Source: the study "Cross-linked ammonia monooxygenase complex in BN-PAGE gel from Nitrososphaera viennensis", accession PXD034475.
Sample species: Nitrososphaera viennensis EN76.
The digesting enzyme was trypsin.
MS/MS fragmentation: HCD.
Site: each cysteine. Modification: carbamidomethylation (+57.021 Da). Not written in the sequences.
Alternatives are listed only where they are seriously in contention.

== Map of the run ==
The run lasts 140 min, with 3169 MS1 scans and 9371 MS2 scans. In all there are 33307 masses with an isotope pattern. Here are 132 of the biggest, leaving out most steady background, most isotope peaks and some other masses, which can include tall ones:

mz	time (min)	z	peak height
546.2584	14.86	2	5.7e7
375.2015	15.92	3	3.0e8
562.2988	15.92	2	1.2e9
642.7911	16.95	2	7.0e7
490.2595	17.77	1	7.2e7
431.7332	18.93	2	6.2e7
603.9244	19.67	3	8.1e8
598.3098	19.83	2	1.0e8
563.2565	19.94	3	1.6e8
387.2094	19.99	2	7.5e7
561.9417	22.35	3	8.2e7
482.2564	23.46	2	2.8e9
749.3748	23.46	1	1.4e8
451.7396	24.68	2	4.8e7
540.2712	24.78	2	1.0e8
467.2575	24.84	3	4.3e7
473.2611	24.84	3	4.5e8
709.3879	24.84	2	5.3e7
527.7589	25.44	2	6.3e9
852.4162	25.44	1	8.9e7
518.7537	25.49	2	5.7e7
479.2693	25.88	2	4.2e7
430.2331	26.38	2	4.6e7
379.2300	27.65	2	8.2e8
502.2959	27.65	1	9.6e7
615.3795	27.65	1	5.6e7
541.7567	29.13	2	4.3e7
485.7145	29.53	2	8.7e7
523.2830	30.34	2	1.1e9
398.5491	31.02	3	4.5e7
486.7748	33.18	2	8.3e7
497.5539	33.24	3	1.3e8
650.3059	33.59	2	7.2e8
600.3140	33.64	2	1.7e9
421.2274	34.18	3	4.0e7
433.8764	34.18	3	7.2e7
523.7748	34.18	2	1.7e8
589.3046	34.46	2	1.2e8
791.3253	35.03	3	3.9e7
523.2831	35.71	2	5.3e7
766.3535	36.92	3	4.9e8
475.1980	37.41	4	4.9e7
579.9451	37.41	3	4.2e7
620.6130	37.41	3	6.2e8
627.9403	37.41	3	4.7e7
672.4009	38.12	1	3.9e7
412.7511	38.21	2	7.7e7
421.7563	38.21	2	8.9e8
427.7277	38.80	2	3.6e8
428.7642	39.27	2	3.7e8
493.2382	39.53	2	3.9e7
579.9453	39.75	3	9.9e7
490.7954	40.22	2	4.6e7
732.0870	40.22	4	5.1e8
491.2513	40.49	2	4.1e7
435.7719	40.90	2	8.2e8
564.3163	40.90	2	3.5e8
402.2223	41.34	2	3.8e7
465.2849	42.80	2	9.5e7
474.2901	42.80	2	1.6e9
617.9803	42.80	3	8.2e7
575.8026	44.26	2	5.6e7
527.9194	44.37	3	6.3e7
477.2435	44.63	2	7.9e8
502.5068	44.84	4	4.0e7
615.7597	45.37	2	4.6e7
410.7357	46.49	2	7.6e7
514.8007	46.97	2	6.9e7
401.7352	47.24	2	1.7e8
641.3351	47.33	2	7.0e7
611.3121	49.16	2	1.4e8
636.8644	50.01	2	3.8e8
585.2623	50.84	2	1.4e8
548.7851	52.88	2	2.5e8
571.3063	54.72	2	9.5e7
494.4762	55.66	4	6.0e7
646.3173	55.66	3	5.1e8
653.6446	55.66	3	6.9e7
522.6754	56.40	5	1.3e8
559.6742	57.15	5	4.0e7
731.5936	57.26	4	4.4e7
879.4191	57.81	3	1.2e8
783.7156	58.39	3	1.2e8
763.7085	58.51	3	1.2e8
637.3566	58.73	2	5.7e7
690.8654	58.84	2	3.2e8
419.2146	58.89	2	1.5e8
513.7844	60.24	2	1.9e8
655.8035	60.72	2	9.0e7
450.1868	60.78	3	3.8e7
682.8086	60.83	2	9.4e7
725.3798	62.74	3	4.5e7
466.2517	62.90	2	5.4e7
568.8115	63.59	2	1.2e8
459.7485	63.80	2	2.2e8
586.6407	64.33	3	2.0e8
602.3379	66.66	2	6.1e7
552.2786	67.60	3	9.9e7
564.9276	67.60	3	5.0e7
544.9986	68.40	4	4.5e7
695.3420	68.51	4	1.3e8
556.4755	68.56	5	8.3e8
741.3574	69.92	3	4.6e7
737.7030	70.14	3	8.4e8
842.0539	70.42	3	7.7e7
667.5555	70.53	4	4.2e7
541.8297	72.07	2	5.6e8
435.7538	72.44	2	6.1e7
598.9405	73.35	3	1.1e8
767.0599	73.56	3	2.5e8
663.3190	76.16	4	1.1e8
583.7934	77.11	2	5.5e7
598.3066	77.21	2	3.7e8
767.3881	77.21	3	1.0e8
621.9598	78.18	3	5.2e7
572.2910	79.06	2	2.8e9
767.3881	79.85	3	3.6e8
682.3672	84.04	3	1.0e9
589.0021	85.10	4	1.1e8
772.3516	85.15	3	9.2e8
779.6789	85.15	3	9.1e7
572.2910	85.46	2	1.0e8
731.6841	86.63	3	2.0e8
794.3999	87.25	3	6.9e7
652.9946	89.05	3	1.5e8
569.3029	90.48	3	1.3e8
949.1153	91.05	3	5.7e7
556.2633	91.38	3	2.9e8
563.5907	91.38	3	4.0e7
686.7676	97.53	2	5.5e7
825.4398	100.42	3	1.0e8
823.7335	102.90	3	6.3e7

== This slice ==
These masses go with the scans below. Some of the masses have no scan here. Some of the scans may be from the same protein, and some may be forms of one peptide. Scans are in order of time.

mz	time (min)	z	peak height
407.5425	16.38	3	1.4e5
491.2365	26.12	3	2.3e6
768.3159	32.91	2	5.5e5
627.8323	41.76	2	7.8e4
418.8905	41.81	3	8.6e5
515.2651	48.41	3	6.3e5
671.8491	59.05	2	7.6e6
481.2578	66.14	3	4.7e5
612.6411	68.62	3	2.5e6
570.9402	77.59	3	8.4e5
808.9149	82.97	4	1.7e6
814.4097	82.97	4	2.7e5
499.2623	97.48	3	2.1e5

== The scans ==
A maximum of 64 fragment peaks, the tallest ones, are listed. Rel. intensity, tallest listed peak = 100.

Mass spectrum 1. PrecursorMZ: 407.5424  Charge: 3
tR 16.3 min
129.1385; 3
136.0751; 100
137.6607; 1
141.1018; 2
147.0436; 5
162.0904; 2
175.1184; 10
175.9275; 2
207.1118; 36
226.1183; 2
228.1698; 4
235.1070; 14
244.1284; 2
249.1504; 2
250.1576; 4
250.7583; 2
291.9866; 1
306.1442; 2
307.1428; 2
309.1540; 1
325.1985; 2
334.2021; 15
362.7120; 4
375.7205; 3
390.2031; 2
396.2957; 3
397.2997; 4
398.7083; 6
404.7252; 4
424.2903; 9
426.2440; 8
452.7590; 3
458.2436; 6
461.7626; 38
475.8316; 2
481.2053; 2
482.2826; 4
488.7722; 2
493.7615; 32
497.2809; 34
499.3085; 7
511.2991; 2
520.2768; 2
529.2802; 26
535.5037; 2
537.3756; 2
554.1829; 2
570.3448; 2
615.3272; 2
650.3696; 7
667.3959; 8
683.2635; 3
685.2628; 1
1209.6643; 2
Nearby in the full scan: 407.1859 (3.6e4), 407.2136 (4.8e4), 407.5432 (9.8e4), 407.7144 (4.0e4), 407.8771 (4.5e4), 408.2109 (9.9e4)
Assigned peaks: 175.1184 (y1), 499.3085 (y4), 250.1576 (y4++), 570.3448 (y5), 667.3959 (y6), 334.2021 (y6++), 458.2436 (y8++), 493.7615 (y9++), 529.2802 (y10++), 235.1070 (b2), 306.1442 (b3), 482.2826 (y4-NH3), 650.3696 (y6-NH3), 426.2440 (y8-CH4SO++), 461.7626 (y9-CH4SO++), 497.2809 (y10-CH4SO++), 520.2768 (y10-H2O++), 207.1118 (a2), 226.1183 (AAT-H2O internal), 244.1284 (AAT internal), 325.1985 (PAR internal), 136.0751 (imm Y)
Hits:
1. YAATM(+15.99)PAPARR - high

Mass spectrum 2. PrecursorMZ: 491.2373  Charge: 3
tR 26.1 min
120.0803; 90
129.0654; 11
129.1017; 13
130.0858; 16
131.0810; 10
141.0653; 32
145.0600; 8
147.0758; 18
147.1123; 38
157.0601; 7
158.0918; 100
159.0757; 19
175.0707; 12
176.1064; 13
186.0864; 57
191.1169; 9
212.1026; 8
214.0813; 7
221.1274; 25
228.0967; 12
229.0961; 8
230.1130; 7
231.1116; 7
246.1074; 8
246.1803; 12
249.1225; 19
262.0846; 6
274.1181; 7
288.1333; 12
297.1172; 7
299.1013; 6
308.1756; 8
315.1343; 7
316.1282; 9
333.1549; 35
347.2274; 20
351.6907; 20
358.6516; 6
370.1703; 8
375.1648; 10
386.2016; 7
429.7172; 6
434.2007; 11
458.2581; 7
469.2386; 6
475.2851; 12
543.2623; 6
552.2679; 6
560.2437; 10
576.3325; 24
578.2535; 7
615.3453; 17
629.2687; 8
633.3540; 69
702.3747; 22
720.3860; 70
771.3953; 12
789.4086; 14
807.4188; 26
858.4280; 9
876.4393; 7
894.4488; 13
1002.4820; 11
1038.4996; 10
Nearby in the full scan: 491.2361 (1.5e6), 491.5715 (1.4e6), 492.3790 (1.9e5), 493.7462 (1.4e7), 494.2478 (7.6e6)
Assigned peaks: 147.1123 (y1), 246.1803 (y2), 347.2274 (y3), 475.2851 (y4), 576.3325 (y5), 633.3540 (y6), 720.3860 (y7), 807.4188 (y8), 894.4488 (y9), 1038.4996 (y11), 186.0864 (b2), 333.1549 (b3), 434.2007 (b4), 578.2535 (b6), 129.1017 (y1-H2O), 130.0858 (y1-NH3), 458.2581 (y4-NH3), 615.3453 (y6-H2O), 308.1756 (y6-H2O++), 702.3747 (y7-H2O), 351.6907 (y7-H2O++), 789.4086 (y8-H2O), 876.4393 (y9-H2O), 316.1282 (b3-NH3), 560.2437 (b6-H2O), 158.0918 (a2), 131.0810 (TG-CO internal), 141.0653 (TG-H2O internal), 145.0600 (GS internal), 147.0758 (SS-CO internal), 157.0601 (SS-H2O internal), 159.0757 (TG internal), 175.0707 (SS internal), 212.1026 (TQ-H2O internal), 221.1274 (FT-CO internal), 228.0967 (TGS-H2O internal), 230.1130 (TQ internal), 231.1116 (FT-H2O internal), 246.1074 (TGS internal), 249.1225 (FT internal), 120.0803 (imm F)
Hits:
1. NAFTGSSSSGTQTVK - high

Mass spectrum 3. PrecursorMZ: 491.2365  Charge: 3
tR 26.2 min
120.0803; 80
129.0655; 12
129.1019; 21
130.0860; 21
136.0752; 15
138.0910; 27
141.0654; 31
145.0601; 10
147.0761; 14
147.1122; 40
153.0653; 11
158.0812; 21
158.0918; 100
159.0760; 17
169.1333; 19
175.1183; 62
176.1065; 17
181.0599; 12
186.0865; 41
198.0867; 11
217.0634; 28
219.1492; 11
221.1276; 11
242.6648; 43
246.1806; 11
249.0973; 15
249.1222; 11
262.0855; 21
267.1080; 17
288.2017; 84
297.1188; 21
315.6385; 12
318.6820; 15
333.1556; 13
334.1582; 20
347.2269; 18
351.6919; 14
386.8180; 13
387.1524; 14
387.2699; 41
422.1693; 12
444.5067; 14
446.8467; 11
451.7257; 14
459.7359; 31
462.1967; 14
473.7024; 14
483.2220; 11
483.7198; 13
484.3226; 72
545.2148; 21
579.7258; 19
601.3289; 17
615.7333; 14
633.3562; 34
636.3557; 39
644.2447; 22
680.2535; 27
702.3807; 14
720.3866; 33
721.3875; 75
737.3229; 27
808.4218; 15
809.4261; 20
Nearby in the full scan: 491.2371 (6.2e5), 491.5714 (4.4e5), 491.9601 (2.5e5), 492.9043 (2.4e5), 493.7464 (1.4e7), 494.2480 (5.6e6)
Same precursor as scan 2 and at about the same time. Shared peaks include scan 2's b2, b3, y1, y2, y3, y6 and y7.
Assigned peaks: 147.1122 (y1), 246.1806 (y2), 347.2269 (y3), 633.3562 (y6), 720.3866 (y7), 186.0865 (b2), 333.1556 (b3), 129.1019 (y1-H2O), 130.0860 (y1-NH3), 702.3807 (y7-H2O), 351.6919 (y7-H2O++), 158.0918 (a2), 120.0803 (imm F)
Hits:
1. NAFTGSSSSGTQTVK - high

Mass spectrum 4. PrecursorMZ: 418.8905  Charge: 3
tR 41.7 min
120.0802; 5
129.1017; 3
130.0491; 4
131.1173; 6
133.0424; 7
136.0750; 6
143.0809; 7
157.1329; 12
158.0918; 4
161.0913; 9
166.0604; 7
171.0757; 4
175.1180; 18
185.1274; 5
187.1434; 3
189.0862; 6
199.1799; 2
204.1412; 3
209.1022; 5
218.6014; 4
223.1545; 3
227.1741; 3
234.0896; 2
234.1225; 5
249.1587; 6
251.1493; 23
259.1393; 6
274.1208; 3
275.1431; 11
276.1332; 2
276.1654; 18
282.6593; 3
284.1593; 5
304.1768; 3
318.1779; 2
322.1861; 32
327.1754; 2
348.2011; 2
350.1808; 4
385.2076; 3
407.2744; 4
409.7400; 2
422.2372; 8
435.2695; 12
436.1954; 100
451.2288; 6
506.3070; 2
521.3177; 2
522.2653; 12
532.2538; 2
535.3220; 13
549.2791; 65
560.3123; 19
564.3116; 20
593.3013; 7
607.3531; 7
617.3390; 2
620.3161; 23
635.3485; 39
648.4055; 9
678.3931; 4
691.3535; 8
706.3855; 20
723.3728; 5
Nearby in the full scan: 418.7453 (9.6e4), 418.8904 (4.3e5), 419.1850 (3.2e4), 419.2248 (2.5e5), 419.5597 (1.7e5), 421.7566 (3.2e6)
Assigned peaks: 175.1180 (y1), 276.1654 (y2), 436.1954 (y3), 218.6014 (y3++), 549.2791 (y4), 275.1431 (y4++), 620.3161 (y5), 691.3535 (y6), 251.1493 (b2), 322.1861 (b3), 435.2695 (b4), 564.3116 (b5), 282.6593 (b5++), 635.3485 (b6), 318.1779 (b6++), 706.3855 (b7), 158.0918 (y1-NH3), 259.1393 (y2-NH3), 532.2538 (y4-NH3), 304.1768 (b3-H2O), 617.3390 (b6-H2O), 223.1545 (a2), 407.2744 (a4), 607.3531 (a6), 678.3931 (a7), 143.0809 (AA internal), 157.1329 (AL-CO internal), 185.1274 (AL internal), 209.1022 (HA internal), 274.1208 (LC internal), 385.2076 (ALEA internal), 451.2288 (HALE internal), 133.0424 (imm C(cam))
Hits:
1. IHALEAALCTR - high

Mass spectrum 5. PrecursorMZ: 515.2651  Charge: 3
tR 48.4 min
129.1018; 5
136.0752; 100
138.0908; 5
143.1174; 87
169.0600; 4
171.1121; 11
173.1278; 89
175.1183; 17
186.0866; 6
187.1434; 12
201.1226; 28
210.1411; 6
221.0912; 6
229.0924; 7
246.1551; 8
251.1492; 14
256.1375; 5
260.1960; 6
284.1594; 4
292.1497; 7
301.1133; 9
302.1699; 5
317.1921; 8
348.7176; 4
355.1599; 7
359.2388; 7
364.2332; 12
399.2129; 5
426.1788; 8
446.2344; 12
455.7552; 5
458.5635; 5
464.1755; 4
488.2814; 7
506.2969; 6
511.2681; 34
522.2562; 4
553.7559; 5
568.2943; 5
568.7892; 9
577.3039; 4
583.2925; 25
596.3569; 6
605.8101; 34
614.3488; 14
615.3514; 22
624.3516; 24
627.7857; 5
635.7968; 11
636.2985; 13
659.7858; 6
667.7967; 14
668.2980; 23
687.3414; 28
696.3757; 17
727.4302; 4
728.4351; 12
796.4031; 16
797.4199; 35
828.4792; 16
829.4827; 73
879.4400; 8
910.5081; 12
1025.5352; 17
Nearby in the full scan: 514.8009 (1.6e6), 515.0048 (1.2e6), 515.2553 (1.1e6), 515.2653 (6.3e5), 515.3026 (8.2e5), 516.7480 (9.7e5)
Assigned peaks: 175.1183 (y1), 246.1551 (y2), 317.1921 (y3), 446.2344 (y4), 583.2925 (y5), 292.1497 (y5++), 696.3757 (y6), 797.4199 (y7), 399.2129 (y7++), 910.5081 (y8), 455.7552 (y8++), 1025.5352 (y9), 577.3039 (y10++), 605.8101 (y11++), 687.3414 (y12++), 458.5635 (y12+++), 171.1121 (b2), 568.2943 (y10-H2O++), 568.7892 (y10-NH3++), 143.1174 (a2), 186.0866 (GQ internal), 221.0912 (YG internal), 301.1133 (GQD internal), 464.1755 (YGQD internal), 136.0752 (imm Y)
Hits:
1. GIYGQDLTLHEAAR - high
Likely also present: IHLM(+15.99)LVGGNYM(+15.99)GNHELAR, 4+, precursor 515.00. Ions: 251.1492 (b2), 359.2388 (y3), 364.2332 (b3), 488.2814 (y4), 511.2681 (b4), 624.3516 (b5), 796.4031 (y7)

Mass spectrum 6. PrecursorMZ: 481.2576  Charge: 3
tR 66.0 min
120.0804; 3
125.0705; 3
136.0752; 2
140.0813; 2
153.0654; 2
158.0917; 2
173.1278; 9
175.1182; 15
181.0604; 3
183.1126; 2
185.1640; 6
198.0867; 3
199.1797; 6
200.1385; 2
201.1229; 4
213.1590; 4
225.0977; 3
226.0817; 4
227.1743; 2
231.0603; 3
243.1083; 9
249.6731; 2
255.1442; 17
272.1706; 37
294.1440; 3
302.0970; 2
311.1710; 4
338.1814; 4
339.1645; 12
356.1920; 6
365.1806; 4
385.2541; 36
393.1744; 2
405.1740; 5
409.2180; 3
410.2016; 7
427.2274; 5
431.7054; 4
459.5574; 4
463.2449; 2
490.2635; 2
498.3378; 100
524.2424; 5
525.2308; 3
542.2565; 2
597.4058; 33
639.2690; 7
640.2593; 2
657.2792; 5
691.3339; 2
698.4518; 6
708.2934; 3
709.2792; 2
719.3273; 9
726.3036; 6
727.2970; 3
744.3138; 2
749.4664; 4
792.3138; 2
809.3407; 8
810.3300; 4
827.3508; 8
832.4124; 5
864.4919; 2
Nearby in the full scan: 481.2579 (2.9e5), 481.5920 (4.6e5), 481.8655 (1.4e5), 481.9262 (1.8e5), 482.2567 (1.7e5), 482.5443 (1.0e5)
Assigned peaks: 175.1182 (y1), 272.1706 (y2), 385.2541 (y3), 498.3378 (y4), 249.6731 (y4++), 597.4058 (y5), 698.4518 (y6), 243.1083 (b2), 356.1920 (b3), 427.2274 (b4), 542.2565 (b5), 657.2792 (b6), 744.3138 (b7), 158.0917 (y1-NH3), 255.1442 (y2-NH3), 225.0977 (b2-H2O), 226.0817 (b2-NH3), 338.1814 (b3-H2O), 339.1645 (b3-NH3), 409.2180 (b4-H2O), 410.2016 (b4-NH3), 524.2424 (b5-H2O), 525.2308 (b5-NH3), 639.2690 (b6-H2O), 640.2593 (b6-NH3), 726.3036 (b7-H2O), 827.3508 (b8-H2O), 173.1278 (TV-CO internal), 183.1126 (TV-H2O internal), 185.1640 (VL-CO internal), 199.1797 (LI-CO internal), 201.1229 (TV internal), 213.1590 (VL internal), 227.1743 (LI internal), 231.0603 (DD internal), 302.0970 (ADD internal)
Hits:
1. QNLADDSTVLIPR - high

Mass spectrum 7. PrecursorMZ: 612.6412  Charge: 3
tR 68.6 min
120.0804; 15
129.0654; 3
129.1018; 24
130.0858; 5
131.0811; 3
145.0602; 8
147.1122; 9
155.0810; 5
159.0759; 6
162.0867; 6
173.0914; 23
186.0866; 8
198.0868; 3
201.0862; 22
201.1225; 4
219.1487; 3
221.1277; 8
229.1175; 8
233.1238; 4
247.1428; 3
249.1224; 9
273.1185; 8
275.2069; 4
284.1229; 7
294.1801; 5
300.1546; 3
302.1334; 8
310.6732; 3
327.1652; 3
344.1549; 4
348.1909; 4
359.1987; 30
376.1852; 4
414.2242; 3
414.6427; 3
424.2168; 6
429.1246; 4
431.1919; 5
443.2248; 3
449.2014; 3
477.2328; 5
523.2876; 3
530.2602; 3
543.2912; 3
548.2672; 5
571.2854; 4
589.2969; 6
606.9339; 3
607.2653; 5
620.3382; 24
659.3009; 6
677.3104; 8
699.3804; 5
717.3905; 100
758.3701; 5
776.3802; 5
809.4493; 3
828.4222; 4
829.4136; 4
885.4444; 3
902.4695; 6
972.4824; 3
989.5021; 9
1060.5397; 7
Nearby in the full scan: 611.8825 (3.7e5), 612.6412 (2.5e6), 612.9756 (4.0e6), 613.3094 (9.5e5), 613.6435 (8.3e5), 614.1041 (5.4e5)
Assigned peaks: 147.1122 (y1), 294.1801 (y2), 523.2876 (y4), 620.3382 (y5), 310.6732 (y5++), 717.3905 (y6), 359.1987 (y6++), 902.4695 (y8), 989.5021 (y9), 1060.5397 (y10), 201.0862 (b2), 302.1334 (b3), 449.2014 (b4), 548.2672 (b5), 677.3104 (b6), 776.3802 (b7), 129.1018 (y1-H2O), 130.0858 (y1-NH3), 699.3804 (y6-H2O), 828.4222 (y7-NH3), 414.2242 (y7-H2O++), 885.4444 (y8-NH3), 443.2248 (y8-NH3++), 972.4824 (y9-NH3), 284.1229 (b3-H2O), 431.1919 (b4-H2O), 530.2602 (b5-H2O), 659.3009 (b6-H2O), 758.3701 (b7-H2O), 829.4136 (b8-H2O), 173.0914 (a2), 131.0811 (AS-CO internal), 145.0602 (SG internal), 159.0759 (AS internal), 186.0866 (GQ internal), 201.1225 (VE-CO internal), 219.1487 (FV-CO internal), 221.1277 (TF-CO internal), 229.1175 (VE internal), 247.1428 (FV internal), 249.1224 (TF internal), 273.1185 (SGQ internal), 300.1546 (EVA internal), 327.1652 (PTQ internal), 344.1549 (ASGQ internal), 348.1909 (TFV internal), 376.1852 (FVE internal), 424.2168 (QPPT internal), 477.2328 (ETFV internal), 571.2854 (PPTQF internal), 120.0804 (imm F)
Hits:
1. AETFVEVASGQPPTQFK - high

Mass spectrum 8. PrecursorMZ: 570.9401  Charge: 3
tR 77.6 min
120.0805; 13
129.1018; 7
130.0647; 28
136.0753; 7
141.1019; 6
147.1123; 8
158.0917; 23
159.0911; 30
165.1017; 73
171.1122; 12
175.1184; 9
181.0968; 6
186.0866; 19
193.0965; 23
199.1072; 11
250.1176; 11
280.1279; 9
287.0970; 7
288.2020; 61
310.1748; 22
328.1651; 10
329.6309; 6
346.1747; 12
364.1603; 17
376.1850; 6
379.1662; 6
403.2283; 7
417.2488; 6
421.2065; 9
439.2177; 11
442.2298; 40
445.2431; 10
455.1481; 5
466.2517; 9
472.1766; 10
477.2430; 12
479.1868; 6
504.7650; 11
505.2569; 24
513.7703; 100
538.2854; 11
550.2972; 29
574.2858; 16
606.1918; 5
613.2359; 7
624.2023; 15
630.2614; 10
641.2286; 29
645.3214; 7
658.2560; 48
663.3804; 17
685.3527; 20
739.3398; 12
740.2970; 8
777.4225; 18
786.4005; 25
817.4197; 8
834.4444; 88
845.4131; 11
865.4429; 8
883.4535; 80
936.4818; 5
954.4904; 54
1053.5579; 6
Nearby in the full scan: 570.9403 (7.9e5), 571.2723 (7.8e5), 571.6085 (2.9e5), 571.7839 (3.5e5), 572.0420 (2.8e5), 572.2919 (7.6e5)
Assigned peaks: 147.1123 (y1), 310.1748 (y2), 439.2177 (y3), 538.2854 (y4), 685.3527 (y5), 786.4005 (y6), 883.4535 (y7), 442.2298 (y7++), 954.4904 (y8), 1053.5579 (y9), 186.0866 (b2), 472.1766 (b5), 658.2560 (b6), 129.1018 (y1-H2O), 421.2065 (y3-H2O), 865.4429 (y7-H2O), 936.4818 (y8-H2O), 455.1481 (b5-NH3), 641.2286 (b6-NH3), 740.2970 (b7-NH3), 158.0917 (a2), 630.2614 (a6), 287.0970 (DGN internal), 328.1651 (PTF-H2O internal), 346.1747 (PTF internal), 376.1850 (FVE internal), 445.2431 (PTFV internal), 574.2858 (PTFVE internal), 120.0805 (imm F), 136.0753 (imm Y), 159.0911 (imm W)
Hits:
1. NADGNWVAPTFVEYK - high

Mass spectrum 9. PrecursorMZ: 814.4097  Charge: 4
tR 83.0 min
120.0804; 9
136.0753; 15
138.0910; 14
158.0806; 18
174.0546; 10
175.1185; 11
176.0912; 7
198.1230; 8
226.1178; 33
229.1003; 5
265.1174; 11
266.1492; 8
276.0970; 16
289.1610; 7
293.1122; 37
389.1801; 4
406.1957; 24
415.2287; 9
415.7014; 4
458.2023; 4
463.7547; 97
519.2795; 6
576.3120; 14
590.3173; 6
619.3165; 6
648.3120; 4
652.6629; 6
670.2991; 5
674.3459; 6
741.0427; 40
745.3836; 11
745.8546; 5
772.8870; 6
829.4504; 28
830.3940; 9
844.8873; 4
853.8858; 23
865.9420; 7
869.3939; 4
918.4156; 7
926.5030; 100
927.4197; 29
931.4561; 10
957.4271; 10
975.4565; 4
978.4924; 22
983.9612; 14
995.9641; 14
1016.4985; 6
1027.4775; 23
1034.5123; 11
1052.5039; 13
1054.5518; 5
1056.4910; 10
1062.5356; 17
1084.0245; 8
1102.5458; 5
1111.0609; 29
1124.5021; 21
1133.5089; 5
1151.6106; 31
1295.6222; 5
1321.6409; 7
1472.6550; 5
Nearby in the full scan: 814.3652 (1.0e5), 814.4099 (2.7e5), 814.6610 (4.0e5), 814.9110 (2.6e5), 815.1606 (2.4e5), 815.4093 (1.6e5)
Assigned peaks: 175.1185 (y1), 619.3165 (y5), 829.4504 (y7), 415.2287 (y7++), 926.5030 (y8), 463.7547 (y8++), 1054.5518 (y9), 1151.6106 (y10), 576.3120 (y10++), 772.8870 (y13++), 865.9420 (y15++), 978.4924 (y17++), 1062.5356 (y19++), 1111.0609 (y20++), 293.1122 (b2), 406.1957 (b3), 519.2795 (b4), 590.3173 (b5), 1034.5123 (b10), 1102.5458 (y20-NH3++), 1016.4985 (b10-H2O), 265.1174 (a2), 198.1230 (QP-CO internal), 226.1178 (QP internal), 266.1492 (PPA internal), 136.0753 (imm Y)
Hits:
1. YELLATGTGQPPAPQSVEEIPQPPLQQSTR, carrying a sodium ion in place of a proton (+21.982 Da) at an undetermined site - fairly high

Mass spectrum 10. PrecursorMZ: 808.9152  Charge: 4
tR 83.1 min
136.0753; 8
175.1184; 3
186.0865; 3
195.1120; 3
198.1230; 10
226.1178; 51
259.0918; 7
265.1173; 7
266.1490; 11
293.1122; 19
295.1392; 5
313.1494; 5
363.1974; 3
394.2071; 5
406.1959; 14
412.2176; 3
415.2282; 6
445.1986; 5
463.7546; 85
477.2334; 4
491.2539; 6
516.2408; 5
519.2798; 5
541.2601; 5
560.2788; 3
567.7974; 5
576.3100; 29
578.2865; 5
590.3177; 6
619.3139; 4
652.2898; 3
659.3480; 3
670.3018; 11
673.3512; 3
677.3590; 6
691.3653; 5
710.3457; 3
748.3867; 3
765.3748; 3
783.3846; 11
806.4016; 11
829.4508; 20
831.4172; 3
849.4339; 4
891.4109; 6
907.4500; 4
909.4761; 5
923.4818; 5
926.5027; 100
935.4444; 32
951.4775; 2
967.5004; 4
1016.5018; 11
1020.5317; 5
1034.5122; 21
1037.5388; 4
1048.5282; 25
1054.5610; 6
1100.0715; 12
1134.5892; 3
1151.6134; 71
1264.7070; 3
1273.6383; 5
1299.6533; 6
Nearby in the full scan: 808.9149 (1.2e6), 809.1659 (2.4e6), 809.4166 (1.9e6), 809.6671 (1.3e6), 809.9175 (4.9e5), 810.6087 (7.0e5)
Relative to scan 9, the neutral mass is about 21.98 Da lighter. Shared peaks include that scan's y5, y7, y7++, y8, y8++, y9, y10 and y10++. Moved by the same mass, divided by the ion's charge: scan 9's y17++ to 967.5004, y20++ to 1100.0715.
Assigned peaks: 175.1184 (y1), 363.1974 (y3), 491.2539 (y4), 619.3139 (y5), 829.4508 (y7), 415.2282 (y7++), 926.5027 (y8), 463.7546 (y8++), 1054.5610 (y9), 1151.6134 (y10), 576.3100 (y10++), 1264.7070 (y11), 967.5004 (y17++), 1100.0715 (y20++), 293.1122 (b2), 406.1959 (b3), 519.2798 (b4), 590.3177 (b5), 691.3653 (b6), 748.3867 (b7), 849.4339 (b8), 1034.5122 (b10), 1299.6533 (b13), 909.4761 (y8-NH3), 1037.5388 (y9-NH3), 1134.5892 (y10-NH3), 567.7974 (y10-NH3++), 673.3512 (b6-H2O), 831.4172 (b8-H2O), 1016.5018 (b10-H2O), 265.1173 (a2), 186.0865 (GQ internal), 195.1120 (PP internal), 198.1230 (QP-CO internal), 226.1178 (QP internal), 259.0918 (EE internal), 266.1490 (PPA internal), 295.1392 (PQS-H2O internal), 313.1494 (PQS internal), 394.2071 (QPPA internal), 412.2176 (PQSV internal), 541.2601 (PQSVE internal), 670.3018 (PQSVEE internal), 136.0753 (imm Y)
Hits:
1. YELLATGTGQPPAPQSVEEIPQPPLQQSTR - high

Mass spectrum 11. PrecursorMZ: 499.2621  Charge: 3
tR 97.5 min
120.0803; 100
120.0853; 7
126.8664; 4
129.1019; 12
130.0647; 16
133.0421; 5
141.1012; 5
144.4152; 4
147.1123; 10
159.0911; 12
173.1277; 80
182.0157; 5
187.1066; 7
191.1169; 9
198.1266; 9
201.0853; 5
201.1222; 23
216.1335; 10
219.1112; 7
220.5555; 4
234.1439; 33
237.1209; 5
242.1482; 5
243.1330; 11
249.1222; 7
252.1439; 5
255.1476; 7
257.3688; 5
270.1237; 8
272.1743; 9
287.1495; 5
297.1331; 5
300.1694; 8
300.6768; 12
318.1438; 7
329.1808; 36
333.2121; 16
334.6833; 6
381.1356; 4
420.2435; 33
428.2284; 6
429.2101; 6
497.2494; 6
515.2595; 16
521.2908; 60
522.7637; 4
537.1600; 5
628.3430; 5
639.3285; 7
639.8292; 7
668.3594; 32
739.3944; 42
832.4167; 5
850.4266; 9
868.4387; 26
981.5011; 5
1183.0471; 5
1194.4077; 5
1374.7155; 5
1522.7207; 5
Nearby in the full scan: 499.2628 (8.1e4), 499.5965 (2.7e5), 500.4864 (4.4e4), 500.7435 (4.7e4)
Assigned peaks: 147.1123 (y1), 234.1439 (y2), 333.2121 (y3), 420.2435 (y4), 521.2908 (y5), 668.3594 (y6), 334.6833 (y6++), 739.3944 (y7), 868.4387 (y8), 201.1222 (b2), 329.1808 (b3), 515.2595 (b4), 628.3430 (b5), 129.1019 (y1-H2O), 216.1335 (y2-H2O), 252.1439 (y5-H2O++), 850.4266 (y8-H2O), 639.3285 (y11-H2O++), 497.2494 (b4-H2O), 173.1277 (a2), 187.1066 (SV internal), 191.1169 (AF-CO internal), 201.0853 (EA internal), 219.1112 (AF internal), 242.1482 (LQ internal), 243.1330 (LE internal), 249.1222 (FT internal), 272.1743 (WL-CO internal), 300.1694 (WL internal), 428.2284 (LQW internal), 429.2101 (WLE internal), 120.0803 (imm F), 159.0911 (imm W), 639.8292 (y11-H2O++ M+1)
Hits:
1. SLQWLEAFTSVSK - high

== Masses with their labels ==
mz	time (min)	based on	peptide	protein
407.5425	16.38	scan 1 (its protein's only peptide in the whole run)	YAATM(+15.99)PAPARR	histidine kinase (A0A060HDF3) (rests on one peptide)
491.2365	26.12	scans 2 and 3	NAFTGSSSSGTQTVK	Uncharacterized protein (A0A060HPE4)
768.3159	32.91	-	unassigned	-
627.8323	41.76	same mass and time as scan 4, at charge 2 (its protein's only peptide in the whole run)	IHALEAALCTR	Putative CRISPR-associated exonuclease, Cas4 family (A0A060HNL8) (rests on one peptide)
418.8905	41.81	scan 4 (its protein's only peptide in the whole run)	IHALEAALCTR	Putative CRISPR-associated exonuclease, Cas4 family (A0A060HNL8) (rests on one peptide)
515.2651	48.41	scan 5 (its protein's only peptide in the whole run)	GIYGQDLTLHEAAR	Alpha-D-phosphohexomutase (A0A060HRE7) (rests on one peptide)
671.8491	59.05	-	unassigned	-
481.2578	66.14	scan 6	QNLADDSTVLIPR	ABC-1 domain-containing protein (A0A060HKN0)
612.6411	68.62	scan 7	AETFVEVASGQPPTQFK	Uncharacterized protein (A0A060HPE4)
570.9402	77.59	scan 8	NADGNWVAPTFVEYK	Uncharacterized protein (A0A060HPE4)
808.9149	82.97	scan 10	YELLATGTGQPPAPQSVEEIPQPPLQQSTR	Uncharacterized protein (A0A060HPE4)
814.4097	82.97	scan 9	YELLATGTGQPPAPQSVEEIPQPPLQQSTR with a sodium ion in place of a proton (+21.982 Da); the site is not settled	Uncharacterized protein (A0A060HPE4)
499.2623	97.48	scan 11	SLQWLEAFTSVSK	Uncharacterized protein (A0A060HPE4)

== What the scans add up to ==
- Scans 2, 3, 7, 8, 9, 10 and 11: 5 peptides of Uncharacterized protein (NVIE_027290, A0A060HPE4). These scans cover residues 166-180, 217-229, 291-337 and 394-408 of its 482 residues.